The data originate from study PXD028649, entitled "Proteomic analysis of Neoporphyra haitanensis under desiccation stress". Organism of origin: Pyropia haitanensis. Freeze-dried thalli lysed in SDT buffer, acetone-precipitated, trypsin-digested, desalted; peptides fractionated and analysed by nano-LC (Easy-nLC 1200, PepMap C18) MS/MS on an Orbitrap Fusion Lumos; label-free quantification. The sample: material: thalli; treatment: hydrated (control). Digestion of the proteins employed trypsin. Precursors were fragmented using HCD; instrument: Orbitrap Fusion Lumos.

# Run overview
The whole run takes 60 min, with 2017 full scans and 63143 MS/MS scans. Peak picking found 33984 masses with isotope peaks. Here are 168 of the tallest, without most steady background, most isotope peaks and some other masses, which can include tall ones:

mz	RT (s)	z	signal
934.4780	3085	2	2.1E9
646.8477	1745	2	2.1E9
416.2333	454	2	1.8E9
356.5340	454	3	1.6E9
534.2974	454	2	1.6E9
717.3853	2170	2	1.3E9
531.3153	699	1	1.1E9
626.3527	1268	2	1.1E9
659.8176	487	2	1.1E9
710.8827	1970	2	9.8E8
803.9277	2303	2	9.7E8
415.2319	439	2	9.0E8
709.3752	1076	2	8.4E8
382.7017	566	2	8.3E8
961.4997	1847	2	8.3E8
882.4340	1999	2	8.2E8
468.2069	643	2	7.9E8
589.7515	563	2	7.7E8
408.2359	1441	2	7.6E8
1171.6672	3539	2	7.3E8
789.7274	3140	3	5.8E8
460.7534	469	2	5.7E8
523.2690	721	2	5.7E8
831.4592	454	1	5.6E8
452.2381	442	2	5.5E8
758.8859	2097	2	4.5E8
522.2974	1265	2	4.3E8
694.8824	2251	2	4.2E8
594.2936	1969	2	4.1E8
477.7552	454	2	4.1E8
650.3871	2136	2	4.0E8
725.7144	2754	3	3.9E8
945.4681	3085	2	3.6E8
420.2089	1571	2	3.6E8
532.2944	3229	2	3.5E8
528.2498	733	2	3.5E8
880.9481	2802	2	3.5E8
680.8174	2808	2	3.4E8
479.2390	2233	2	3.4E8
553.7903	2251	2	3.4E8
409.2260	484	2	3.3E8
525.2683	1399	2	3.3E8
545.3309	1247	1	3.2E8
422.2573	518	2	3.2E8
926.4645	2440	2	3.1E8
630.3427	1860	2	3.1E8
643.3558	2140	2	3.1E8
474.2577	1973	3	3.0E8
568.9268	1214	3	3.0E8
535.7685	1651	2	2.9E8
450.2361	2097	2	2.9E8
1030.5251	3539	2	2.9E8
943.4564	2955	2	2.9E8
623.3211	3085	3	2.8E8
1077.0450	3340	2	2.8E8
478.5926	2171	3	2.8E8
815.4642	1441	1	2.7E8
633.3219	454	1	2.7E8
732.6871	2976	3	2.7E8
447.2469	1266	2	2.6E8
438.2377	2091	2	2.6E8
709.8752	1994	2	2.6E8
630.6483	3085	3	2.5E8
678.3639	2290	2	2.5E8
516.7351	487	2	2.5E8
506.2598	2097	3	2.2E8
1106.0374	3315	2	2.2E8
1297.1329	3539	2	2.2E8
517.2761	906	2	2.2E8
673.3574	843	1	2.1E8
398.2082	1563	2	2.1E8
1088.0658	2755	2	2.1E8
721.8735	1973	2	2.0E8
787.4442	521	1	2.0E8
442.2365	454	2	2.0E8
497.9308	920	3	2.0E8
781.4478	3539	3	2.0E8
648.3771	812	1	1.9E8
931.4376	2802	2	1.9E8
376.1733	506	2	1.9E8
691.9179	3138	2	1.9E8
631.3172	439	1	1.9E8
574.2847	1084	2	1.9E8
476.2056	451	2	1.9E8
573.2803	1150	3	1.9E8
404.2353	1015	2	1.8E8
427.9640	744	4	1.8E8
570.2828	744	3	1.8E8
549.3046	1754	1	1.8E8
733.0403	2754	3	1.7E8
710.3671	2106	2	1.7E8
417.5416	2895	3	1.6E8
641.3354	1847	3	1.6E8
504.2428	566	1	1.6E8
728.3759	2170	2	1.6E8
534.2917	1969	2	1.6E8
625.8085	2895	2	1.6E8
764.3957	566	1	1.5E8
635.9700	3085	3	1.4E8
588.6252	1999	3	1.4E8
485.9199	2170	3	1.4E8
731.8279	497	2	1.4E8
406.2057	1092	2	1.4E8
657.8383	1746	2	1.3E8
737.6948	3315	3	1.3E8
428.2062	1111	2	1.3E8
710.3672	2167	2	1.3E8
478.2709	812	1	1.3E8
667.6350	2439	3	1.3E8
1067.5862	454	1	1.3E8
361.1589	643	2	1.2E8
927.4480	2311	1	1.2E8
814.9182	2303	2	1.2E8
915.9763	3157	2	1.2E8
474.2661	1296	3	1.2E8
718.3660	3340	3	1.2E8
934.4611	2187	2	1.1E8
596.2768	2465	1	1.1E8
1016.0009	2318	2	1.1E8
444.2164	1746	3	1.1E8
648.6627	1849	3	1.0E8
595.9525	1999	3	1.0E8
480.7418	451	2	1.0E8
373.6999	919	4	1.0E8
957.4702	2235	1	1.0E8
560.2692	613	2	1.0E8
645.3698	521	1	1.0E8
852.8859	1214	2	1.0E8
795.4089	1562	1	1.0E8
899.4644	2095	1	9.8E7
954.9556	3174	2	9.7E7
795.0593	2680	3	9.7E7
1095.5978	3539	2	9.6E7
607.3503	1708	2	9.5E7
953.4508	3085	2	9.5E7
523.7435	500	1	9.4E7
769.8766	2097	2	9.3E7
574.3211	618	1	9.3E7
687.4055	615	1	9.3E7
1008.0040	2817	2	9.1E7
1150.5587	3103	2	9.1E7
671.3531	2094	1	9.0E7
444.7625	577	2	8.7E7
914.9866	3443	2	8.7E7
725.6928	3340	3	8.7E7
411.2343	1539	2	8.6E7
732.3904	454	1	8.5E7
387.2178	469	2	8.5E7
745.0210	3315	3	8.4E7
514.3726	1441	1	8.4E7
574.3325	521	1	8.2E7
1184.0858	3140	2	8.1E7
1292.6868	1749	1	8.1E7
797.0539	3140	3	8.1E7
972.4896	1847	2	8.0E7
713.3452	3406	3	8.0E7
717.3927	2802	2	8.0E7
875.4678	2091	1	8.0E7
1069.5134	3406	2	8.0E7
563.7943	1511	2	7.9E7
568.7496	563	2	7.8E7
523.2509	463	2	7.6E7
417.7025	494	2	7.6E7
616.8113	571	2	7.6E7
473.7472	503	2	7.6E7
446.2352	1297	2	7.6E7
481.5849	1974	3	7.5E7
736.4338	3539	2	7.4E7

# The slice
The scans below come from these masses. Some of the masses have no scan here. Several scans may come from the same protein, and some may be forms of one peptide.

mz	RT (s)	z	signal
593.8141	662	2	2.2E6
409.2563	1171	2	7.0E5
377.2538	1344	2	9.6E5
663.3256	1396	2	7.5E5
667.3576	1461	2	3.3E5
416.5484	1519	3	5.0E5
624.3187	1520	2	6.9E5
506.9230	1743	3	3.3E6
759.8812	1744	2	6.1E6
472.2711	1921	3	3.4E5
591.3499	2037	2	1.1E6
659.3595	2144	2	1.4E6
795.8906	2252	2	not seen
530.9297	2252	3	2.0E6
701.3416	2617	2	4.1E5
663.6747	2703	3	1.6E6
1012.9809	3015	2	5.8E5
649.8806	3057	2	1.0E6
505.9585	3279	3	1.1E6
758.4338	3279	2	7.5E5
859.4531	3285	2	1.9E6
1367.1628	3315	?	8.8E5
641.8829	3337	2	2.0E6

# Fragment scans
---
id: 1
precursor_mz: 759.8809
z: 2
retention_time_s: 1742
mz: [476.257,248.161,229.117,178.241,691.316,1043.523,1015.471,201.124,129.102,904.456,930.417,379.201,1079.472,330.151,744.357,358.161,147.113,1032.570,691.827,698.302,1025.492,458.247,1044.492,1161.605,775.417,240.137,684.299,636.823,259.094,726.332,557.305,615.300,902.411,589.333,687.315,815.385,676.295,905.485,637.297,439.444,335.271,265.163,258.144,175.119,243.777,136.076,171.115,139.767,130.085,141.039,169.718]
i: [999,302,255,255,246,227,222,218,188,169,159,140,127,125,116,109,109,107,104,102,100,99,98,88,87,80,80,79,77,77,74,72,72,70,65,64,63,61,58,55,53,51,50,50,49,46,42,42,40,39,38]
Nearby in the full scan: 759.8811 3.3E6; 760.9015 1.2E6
Potential peptides: {"VEEEKEWIPMTK": "99%"}
What each peak is:
mz,ion
147.113,y1
248.161,y2
379.201,y3
476.257,y4
589.333,y5
775.417,y6
904.456,y7
1032.570,y8
1161.605,y9
229.117,b2
358.161,b3
615.300,b5
930.417,b7
1043.523,b8
129.102,y1-18
130.085,y1-17
458.247,y4-18
636.823,y10-18(2+)
726.332,b6-18
1025.492,b8-18
201.124,a2
240.137,int EK-18
258.144,int EK
259.094,int EE
330.151,int PMT
557.305,int KEWI

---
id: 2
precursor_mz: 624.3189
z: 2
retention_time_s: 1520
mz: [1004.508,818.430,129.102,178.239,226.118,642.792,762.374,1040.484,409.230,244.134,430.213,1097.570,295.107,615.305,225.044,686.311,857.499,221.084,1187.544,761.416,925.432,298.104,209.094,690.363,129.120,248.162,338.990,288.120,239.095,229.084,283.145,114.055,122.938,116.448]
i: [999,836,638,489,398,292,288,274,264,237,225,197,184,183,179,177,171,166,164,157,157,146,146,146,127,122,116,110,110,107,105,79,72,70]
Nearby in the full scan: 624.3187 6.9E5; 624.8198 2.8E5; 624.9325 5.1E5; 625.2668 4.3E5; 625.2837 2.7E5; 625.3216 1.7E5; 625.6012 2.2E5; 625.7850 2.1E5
Potential peptides: {"DKWGALEEATK": "99%"}
What each peak is:
mz,ion
248.162,y2
690.363,y6
761.416,y7
818.430,y8
1004.508,y9
244.134,b2
430.213,b3
129.102,y1-18
226.118,b2-18
615.305,precursor-18(2+)

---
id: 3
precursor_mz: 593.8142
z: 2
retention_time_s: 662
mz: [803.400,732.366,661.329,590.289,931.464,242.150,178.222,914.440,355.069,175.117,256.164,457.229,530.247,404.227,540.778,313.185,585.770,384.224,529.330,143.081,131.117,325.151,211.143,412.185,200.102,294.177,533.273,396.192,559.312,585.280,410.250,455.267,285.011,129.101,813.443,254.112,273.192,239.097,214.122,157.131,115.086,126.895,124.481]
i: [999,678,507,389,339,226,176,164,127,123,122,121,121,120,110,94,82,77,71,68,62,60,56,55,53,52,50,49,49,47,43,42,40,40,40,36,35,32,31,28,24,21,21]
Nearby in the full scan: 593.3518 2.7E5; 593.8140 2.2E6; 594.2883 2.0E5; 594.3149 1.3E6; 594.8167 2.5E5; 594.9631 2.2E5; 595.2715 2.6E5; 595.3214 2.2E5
Potential peptides: {"VAAAAAAAEATGGR": "99%"}
What each peak is:
mz,ion
175.117,y1
590.289,y6
661.329,y7
732.366,y8
803.400,y9
242.150,b3
313.185,b4
384.224,b5
455.267,b6
115.086,int AA-28
143.081,int AA

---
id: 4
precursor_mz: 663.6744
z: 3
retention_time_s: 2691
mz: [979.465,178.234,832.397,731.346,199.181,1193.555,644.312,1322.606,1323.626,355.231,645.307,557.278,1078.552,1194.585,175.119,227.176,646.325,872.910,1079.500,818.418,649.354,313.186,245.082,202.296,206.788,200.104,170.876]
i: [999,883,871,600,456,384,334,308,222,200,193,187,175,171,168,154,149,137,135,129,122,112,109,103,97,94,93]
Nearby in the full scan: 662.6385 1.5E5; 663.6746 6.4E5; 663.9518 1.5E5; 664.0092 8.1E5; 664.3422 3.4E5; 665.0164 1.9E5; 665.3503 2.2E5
Potential peptides: {"LLQAAGLEDVFTSSSGHTR": "99%"}
What each peak is:
mz,ion
175.119,y1
557.278,y5
644.312,y6
731.346,y7
832.397,y8
979.465,y9
1193.555,y11
1322.606,y12
227.176,b2
355.231,b3
872.910,y17-18(2+)
199.181,a2
200.104,int QA
313.186,int LQA

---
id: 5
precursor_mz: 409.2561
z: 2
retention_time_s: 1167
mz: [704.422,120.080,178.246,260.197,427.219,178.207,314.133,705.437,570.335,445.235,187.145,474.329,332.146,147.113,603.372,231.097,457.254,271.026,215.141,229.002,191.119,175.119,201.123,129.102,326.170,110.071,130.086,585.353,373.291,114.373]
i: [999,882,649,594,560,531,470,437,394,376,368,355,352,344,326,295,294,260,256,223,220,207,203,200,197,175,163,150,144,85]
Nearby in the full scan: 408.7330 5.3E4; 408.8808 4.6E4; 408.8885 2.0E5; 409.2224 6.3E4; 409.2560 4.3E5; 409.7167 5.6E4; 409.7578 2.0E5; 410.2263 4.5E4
Potential peptides: {"ITETIIK": "99%"}
What each peak is:
mz,ion
147.113,y1
260.197,y2
474.329,y4
603.372,y5
704.422,y6
215.141,b2
445.235,b4
129.102,y1-18
130.086,y1-17
585.353,y5-18
326.170,b3-18
427.219,b4-18
187.145,a2
231.097,int TE
314.133,int TET-18
332.146,int TET

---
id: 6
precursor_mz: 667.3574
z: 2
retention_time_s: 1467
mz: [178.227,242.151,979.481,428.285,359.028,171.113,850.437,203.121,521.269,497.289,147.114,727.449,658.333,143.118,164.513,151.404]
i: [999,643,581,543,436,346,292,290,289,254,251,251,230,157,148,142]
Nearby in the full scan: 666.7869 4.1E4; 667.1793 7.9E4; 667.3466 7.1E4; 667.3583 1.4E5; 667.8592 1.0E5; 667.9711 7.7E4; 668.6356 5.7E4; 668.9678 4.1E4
Potential peptides: {"VAALEETVVQM(ox)K": "99%"}
What each peak is:
mz,ion
147.114,y1
850.437,y7
979.481,y8
171.113,b2
242.151,b3
143.118,a2

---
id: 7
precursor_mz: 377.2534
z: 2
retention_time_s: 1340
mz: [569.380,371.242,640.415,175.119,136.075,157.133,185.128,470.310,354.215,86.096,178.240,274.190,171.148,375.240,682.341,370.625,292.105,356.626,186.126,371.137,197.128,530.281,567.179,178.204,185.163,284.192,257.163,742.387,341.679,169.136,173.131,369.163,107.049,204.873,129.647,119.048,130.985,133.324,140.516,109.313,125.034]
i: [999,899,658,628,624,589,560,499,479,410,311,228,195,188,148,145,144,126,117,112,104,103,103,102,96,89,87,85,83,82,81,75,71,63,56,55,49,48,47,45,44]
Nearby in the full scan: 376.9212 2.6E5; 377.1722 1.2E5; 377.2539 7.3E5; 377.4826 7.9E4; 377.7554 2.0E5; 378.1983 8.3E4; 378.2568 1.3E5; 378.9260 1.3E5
Potential peptides: {"LAVVPVR": "99%"}
What each peak is:
mz,ion
175.119,y1
274.190,y2
371.242,y3
470.310,y4
569.380,y5
640.415,y6
185.128,b2
284.192,b3
257.163,y2-17
354.215,y3-17
157.133,a2
169.136,int VP-28
197.128,int VP
86.096,immonium L/I

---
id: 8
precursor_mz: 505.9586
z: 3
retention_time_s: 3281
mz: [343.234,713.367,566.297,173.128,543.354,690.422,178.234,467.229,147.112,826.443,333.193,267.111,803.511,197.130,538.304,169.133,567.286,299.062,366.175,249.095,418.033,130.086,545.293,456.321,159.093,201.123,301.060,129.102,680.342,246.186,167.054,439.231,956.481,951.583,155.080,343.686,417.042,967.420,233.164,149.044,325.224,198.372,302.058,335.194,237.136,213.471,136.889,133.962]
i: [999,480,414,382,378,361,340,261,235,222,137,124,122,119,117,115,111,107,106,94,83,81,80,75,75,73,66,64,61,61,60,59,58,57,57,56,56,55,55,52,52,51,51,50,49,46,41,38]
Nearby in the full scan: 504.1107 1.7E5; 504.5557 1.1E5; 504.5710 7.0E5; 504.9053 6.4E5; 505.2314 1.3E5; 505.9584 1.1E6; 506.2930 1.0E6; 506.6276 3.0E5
Potential peptides: {"SLEHVFLFSIPVK": "99%"}
What each peak is:
mz,ion
147.112,y1
246.186,y2
343.234,y3
456.321,y4
543.354,y5
690.422,y6
803.511,y7
201.123,b2
467.229,b4
566.297,b5
713.367,b6
826.443,b7
129.102,y1-18
130.086,y1-17
325.224,y3-18
173.128,a2
439.231,a4
538.304,a5
197.130,int PV
237.136,int HV
267.111,int EH

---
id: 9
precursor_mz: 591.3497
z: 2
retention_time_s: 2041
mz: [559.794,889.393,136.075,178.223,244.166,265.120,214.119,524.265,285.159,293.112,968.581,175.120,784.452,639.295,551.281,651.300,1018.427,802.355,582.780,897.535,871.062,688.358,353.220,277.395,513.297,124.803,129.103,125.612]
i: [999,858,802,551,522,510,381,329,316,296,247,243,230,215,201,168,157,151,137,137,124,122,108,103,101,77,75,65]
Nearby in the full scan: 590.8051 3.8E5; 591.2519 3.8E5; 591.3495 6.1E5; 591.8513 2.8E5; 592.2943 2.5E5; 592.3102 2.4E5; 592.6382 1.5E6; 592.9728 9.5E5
Potential peptides: {"VNALENVVVPK": "90%"}
What each peak is:
mz,ion
244.166,y2
784.452,y7
897.535,y8
968.581,y9
214.119,b2
285.159,b3
129.103,y1-18

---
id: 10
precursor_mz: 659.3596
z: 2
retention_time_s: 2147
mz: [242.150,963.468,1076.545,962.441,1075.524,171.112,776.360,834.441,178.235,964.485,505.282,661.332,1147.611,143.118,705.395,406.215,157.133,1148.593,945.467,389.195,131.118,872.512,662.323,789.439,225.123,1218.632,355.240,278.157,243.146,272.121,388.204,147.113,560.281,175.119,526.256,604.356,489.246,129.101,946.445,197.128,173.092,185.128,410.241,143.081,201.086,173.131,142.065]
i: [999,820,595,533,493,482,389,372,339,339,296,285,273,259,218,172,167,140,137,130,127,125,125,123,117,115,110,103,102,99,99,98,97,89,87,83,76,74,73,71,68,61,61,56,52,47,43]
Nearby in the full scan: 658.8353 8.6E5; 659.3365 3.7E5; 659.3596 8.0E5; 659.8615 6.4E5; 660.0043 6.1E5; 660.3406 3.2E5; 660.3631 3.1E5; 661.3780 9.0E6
Relative to scan 6, the neutral mass is about 16.00 Da lighter. The peaks in common include scan 6's b2, b3 and y1. Moved by the same mass: scan 6's y7 to 834.441, y8 to 963.468.
Potential peptides: {"VAALEETVVQMK": "99%"}
What each peak is:
mz,ion
147.113,y1
278.157,y2
406.215,y3
505.282,y4
604.356,y5
705.395,y6
834.441,y7
963.468,y8
1076.545,y9
1147.611,y10
1218.632,y11
171.112,b2
242.150,b3
355.240,b4
129.101,y1-18
388.204,y3-18
945.467,y8-18
946.445,y8-17
143.118,a2
143.081,int AA
157.133,int AL-28
185.128,int AL

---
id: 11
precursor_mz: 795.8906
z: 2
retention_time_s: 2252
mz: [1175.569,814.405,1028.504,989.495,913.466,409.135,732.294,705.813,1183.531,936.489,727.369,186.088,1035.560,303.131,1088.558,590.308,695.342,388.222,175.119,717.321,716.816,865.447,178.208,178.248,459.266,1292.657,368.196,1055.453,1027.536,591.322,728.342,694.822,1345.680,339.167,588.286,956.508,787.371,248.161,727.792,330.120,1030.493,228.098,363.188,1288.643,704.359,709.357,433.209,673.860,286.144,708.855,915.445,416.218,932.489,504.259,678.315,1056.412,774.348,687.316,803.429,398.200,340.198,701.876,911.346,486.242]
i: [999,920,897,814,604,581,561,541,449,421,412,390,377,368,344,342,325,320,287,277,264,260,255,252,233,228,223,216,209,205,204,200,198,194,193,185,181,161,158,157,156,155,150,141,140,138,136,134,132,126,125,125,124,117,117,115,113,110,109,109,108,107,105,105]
Potential peptides: {"SSAGLFDVSHMGQVR": "99%"}
What each peak is:
mz,ion
175.119,y1
459.266,y4
590.308,y5
727.369,y6
814.405,y7
913.466,y8
1028.504,y9
1175.569,y10
588.286,y10(2+)
1288.643,y11
1345.680,y12
708.855,y13(2+)
303.131,b4
416.218,b5
678.315,b7
228.098,b3-18
398.200,b5-18
388.222,a5
787.371,precursor-17(2+)
433.209,int GLFD
709.357,y13(2+) iso1

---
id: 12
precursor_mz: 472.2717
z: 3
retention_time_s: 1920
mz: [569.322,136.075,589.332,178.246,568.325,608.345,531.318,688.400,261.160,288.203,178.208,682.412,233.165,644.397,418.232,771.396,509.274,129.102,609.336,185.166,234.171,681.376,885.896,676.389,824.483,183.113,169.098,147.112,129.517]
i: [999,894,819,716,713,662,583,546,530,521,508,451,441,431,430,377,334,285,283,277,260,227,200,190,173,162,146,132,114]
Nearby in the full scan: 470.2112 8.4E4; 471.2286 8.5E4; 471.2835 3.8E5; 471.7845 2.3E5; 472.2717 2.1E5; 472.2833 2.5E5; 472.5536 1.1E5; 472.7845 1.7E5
Potential peptides: {"KPAPDVYLLAAEK": "99%"}
What each peak is:
mz,ion
147.112,y1
418.232,y4
531.318,y5
644.397,y6
509.274,b5
608.345,b6
771.396,b7
129.102,y1-18
136.075,immonium Y

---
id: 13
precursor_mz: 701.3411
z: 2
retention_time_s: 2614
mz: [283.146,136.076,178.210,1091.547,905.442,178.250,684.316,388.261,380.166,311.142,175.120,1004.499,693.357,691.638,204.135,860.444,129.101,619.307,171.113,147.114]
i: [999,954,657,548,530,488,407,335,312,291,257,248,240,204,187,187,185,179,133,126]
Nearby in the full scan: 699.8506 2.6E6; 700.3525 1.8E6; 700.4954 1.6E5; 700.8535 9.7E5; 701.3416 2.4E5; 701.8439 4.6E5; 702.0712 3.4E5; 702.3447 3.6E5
Potential peptides: {"FYSVGDDMVALGK": "99%"}
What each peak is:
mz,ion
147.114,y1
204.135,y2
388.261,y4
905.442,y9
1004.499,y10
1091.547,y11
311.142,b2
619.307,y12-17(2+)
380.166,b3-18
283.146,a2
171.113,int VA
136.076,immonium Y

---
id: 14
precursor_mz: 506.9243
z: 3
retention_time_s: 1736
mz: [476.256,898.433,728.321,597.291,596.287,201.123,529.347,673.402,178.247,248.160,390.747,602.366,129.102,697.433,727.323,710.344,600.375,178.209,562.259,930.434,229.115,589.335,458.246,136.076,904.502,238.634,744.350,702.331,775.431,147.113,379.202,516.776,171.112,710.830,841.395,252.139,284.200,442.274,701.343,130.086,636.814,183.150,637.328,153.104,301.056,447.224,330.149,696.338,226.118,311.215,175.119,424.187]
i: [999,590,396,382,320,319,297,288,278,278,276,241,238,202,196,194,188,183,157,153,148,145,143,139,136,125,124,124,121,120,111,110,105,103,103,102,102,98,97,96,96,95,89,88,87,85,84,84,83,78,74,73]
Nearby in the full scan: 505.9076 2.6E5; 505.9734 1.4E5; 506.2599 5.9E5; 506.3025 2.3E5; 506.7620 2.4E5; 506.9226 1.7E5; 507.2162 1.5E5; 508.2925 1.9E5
The same neutral mass as scan 1, in a different charge state and at about the same time. Recurring here: that scan's b2, b7, y1, y2, y3, y4, y5 and y6.
Potential peptides: {"VEEEKEWIPMTK": "99%"}
What each peak is:
mz,ion
147.113,y1
248.160,y2
379.202,y3
476.256,y4
238.634,y4(2+)
589.335,y5
775.431,y6
516.776,y8(2+)
710.344,y11(2+)
229.115,b2
744.350,b6
930.434,b7
129.102,y1-18
130.086,y1-17
458.246,y4-18
636.814,y10-18(2+)
701.343,y11-18(2+)
597.291,b5-18
727.323,b6-17
562.259,b9-17(2+)
201.123,a2
330.149,int PMT

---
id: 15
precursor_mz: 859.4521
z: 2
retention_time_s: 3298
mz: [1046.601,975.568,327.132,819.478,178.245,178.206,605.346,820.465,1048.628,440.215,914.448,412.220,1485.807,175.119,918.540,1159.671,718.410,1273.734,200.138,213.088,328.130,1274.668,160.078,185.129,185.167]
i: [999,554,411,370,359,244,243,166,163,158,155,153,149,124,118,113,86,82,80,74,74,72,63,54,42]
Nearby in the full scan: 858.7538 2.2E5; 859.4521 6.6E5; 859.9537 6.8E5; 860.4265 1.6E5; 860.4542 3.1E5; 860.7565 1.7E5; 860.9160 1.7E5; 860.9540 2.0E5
Potential peptides: {"MTPDNIAGVTLPVFSR": "99%"}
What each peak is:
mz,ion
175.119,y1
605.346,y5
718.410,y6
819.478,y7
918.540,y8
975.568,y9
1046.601,y10
1159.671,y11
1273.734,y12
1485.807,y14
185.129,int IA
213.088,int PD
327.132,int PDN
440.215,int PDNI

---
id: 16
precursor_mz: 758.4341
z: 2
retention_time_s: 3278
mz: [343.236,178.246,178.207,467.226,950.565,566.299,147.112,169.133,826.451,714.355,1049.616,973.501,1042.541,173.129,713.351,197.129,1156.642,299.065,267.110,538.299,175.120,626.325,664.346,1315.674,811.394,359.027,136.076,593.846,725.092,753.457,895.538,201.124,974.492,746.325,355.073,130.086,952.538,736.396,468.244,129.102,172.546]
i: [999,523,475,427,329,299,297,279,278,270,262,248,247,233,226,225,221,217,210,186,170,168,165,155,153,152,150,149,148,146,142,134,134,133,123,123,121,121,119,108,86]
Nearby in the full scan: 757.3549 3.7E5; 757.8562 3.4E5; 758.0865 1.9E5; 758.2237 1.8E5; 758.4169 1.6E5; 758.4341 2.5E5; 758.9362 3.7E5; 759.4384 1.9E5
Same neutral mass as scan 8, in a different charge state and at about the same time. Recurring here: that scan's b2, b4, b5, b6, b7, y1 and y3.
Potential peptides: {"SLEHVFLFSIPVK": "99%"}
What each peak is:
mz,ion
147.112,y1
343.236,y3
950.565,y8
593.846,y10(2+)
201.124,b2
467.226,b4
566.299,b5
713.351,b6
826.451,b7
973.501,b8
129.102,y1-18
130.086,y1-17
1042.541,b9-18
173.129,a2
538.299,a5
169.133,int PV-28
197.129,int PV
267.110,int EH

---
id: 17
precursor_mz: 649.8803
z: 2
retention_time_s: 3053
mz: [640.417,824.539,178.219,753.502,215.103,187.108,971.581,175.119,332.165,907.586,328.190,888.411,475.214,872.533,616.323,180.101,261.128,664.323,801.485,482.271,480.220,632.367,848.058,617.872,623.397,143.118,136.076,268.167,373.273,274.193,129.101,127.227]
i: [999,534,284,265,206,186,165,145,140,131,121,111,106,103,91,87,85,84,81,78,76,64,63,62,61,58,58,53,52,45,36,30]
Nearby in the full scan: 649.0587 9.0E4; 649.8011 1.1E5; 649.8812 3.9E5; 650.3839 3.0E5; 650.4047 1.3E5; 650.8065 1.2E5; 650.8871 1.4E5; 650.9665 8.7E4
Potential peptides: {"DVLM(ox)ALPVAVVR": "99%"}
What each peak is:
mz,ion
175.119,y1
640.417,y6
753.502,y7
824.539,y8
971.581,y9
215.103,b2
328.190,b3
623.397,y6-17
187.108,a2
261.128,int LM(ox)
268.167,int PVA
332.165,int LM(ox)A

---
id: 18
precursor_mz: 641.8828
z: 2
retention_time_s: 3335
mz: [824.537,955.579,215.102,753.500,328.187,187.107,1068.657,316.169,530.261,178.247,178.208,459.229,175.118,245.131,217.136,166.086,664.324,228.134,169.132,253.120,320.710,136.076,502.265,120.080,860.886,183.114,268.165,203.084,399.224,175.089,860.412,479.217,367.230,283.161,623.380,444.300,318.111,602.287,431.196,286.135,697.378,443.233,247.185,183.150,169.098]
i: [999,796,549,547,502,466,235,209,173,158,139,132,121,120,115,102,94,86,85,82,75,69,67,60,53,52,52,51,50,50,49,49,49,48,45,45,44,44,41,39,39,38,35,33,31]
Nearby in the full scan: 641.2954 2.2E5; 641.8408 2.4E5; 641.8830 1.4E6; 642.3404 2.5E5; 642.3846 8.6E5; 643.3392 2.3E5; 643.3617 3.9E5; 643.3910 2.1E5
Compared with scan 17, the neutral mass is about 16.00 Da lighter. Shared peaks include scan 17's b2, b3, y1, y7 and y8. Shifted by that mass: scan 17's y9 to 955.579.
Potential peptides: {"DVLMALPVAVVR": "99%"}
What each peak is:
mz,ion
175.118,y1
444.300,y4
320.710,y6(2+)
753.500,y7
824.537,y8
955.579,y9
1068.657,y10
215.102,b2
328.187,b3
459.229,b4
530.261,b5
623.380,y6-17
187.107,a2
175.089,int MA-28
203.084,int MA
217.136,int LM-28
245.131,int LM
268.165,int PVA
316.169,int LMA

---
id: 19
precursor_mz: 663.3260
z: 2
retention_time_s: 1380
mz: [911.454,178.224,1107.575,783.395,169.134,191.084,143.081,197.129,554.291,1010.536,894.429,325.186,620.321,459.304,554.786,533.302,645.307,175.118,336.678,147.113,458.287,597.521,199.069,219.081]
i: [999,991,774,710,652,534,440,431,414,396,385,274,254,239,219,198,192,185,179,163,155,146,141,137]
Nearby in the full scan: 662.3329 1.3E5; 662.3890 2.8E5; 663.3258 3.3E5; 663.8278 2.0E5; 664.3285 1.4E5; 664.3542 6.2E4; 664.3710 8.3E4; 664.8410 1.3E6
Potential peptides: {"SMPVQYSSEGIK": "99%"}
What each peak is:
mz,ion
147.113,y1
533.302,y5
783.395,y7
911.454,y8
1107.575,y10
554.291,y10(2+)
219.081,b2
894.429,y8-17
191.084,a2
169.134,int PV-28
197.129,int PV

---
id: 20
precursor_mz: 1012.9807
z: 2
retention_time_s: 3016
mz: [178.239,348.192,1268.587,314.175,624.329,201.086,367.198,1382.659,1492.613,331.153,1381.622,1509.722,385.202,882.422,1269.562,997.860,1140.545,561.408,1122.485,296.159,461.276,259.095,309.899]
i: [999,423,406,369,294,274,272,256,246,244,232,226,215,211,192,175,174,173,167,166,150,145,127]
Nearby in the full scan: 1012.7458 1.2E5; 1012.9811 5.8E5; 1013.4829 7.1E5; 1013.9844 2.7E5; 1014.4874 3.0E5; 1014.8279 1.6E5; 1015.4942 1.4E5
Potential peptides: {"EALAMQIEQEEEYISNK": "99%"}
What each peak is:
mz,ion
348.192,y3
461.276,y4
624.329,y5
882.422,y7
1268.587,y10
1381.622,y11
1509.722,y12
201.086,b2
314.175,b3
385.202,b4
1122.485,y9-17
296.159,b3-18
367.198,b4-18
259.095,int EE

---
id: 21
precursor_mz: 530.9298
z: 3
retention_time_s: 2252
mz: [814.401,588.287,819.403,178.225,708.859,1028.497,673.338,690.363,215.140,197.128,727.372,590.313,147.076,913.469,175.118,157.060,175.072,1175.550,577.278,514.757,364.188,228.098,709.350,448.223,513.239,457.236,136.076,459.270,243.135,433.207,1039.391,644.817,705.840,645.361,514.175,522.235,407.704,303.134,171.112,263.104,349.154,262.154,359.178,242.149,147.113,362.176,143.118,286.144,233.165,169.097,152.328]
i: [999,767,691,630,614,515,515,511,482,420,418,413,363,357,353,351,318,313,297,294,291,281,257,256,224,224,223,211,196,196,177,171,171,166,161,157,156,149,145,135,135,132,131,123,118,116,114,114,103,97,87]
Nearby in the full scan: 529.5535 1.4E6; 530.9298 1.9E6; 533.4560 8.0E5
Same neutral mass as scan 11, at another charge and at about the same time. Recurring here: that scan's y5, y6, y7, y8, y9, y10, y10(2+) and y13(2+).
Potential peptides: {"SSAGLFDVSHMGQVR": "99%"}
What each peak is:
mz,ion
175.118,y1
459.270,y4
590.313,y5
727.372,y6
364.188,y6(2+)
814.401,y7
407.704,y7(2+)
913.469,y8
457.236,y8(2+)
1028.497,y9
514.757,y9(2+)
1175.550,y10
588.287,y10(2+)
673.338,y12(2+)
708.859,y13(2+)
175.072,b2
303.134,b4
157.060,b2-18
228.098,b3-18
147.076,a2
143.118,int GL-28
171.112,int GL
242.149,int AGL
263.104,int FD
433.207,int GLFD

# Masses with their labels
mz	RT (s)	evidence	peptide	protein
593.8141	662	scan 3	VAAAAAAAEATGGR	Uncharacterized protein (A0ACC3C1Z3)
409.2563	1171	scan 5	ITETIIK	glnB
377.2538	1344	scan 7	LAVVPVR	Uncharacterized protein (A0ACC3BLX3)
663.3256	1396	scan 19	SMPVQYSSEGIK	Uncharacterized protein (A0ACC3BKU8)
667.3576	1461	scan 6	VAALEETVVQM(ox)K	Uncharacterized protein (A0ACC3C1Z3)
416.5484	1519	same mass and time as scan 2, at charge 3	DKWGALEEATK	Uncharacterized protein (A0ACC3BW54)
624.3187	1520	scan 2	DKWGALEEATK	Uncharacterized protein (A0ACC3BW54)
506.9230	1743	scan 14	VEEEKEWIPMTK	Uncharacterized protein (A0ACC3BLX3)
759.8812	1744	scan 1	VEEEKEWIPMTK	Uncharacterized protein (A0ACC3BLX3)
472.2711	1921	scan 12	KPAPDVYLLAAEK	Uncharacterized protein (A0ACC3BPN9)
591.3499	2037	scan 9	VNALENVVVPK	Uncharacterized protein (A0ACC3BXE7)
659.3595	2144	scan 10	VAALEETVVQMK	Uncharacterized protein (A0ACC3C1Z3)
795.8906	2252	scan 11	SSAGLFDVSHMGQVR	Uncharacterized protein (A0ACC3BKU8)
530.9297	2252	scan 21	SSAGLFDVSHMGQVR	Uncharacterized protein (A0ACC3BKU8)
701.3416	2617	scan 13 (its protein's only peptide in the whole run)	FYSVGDDMVALGK	Uncharacterized protein (A0ACC3BXT7) (rests on one peptide)
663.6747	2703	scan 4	LLQAAGLEDVFTSSSGHTR	Uncharacterized protein (A0ACC3BLX3)
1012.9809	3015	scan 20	EALAMQIEQEEEYISNK	Uncharacterized protein (A0ACC3C1Z3)
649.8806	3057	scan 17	DVLM(ox)ALPVAVVR	Uncharacterized protein (A0ACC3BW54)
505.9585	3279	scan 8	SLEHVFLFSIPVK	Uncharacterized protein (A0ACC3BLX3)
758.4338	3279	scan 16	SLEHVFLFSIPVK	Uncharacterized protein (A0ACC3BLX3)
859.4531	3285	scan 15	MTPDNIAGVTLPVFSR	Uncharacterized protein (A0ACC3BXE7)
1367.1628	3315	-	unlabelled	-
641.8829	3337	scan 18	DVLMALPVAVVR	Uncharacterized protein (A0ACC3BW54)

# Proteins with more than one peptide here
- Scans 1, 4, 7, 8, 14 and 16: 4 peptides of Uncharacterized protein (I4F81_001417, A0ACC3BLX3, Pyropia yezoensis). These scans cover residues 57-68, 80-92, 162-168 and 215-233 of its 287 residues.
- Scans 2, 17 and 18: 2 peptides of Uncharacterized protein (I4F81_004731, A0ACC3BW54, Pyropia yezoensis). These scans cover residues 12-23 and 237-247 of its 259 residues.
- Scans 3, 6, 10 and 20: 3 peptides of Uncharacterized protein (I4F81_006752, A0ACC3C1Z3, Pyropia yezoensis). These scans cover residues 34-45, 78-94 and 208-221 of its 237 residues.
- Scans 9 and 15: 2 peptides of Uncharacterized protein (I4F81_005278, A0ACC3BXE7, Pyropia yezoensis). These scans cover residues 99-114 and 198-208 of its 261 residues.
- Scans 11, 19 and 21: 2 peptides of Uncharacterized protein (I4F81_001143, A0ACC3BKU8, Pyropia yezoensis). These scans cover residues 74-85 and 93-107 of its 391 residues.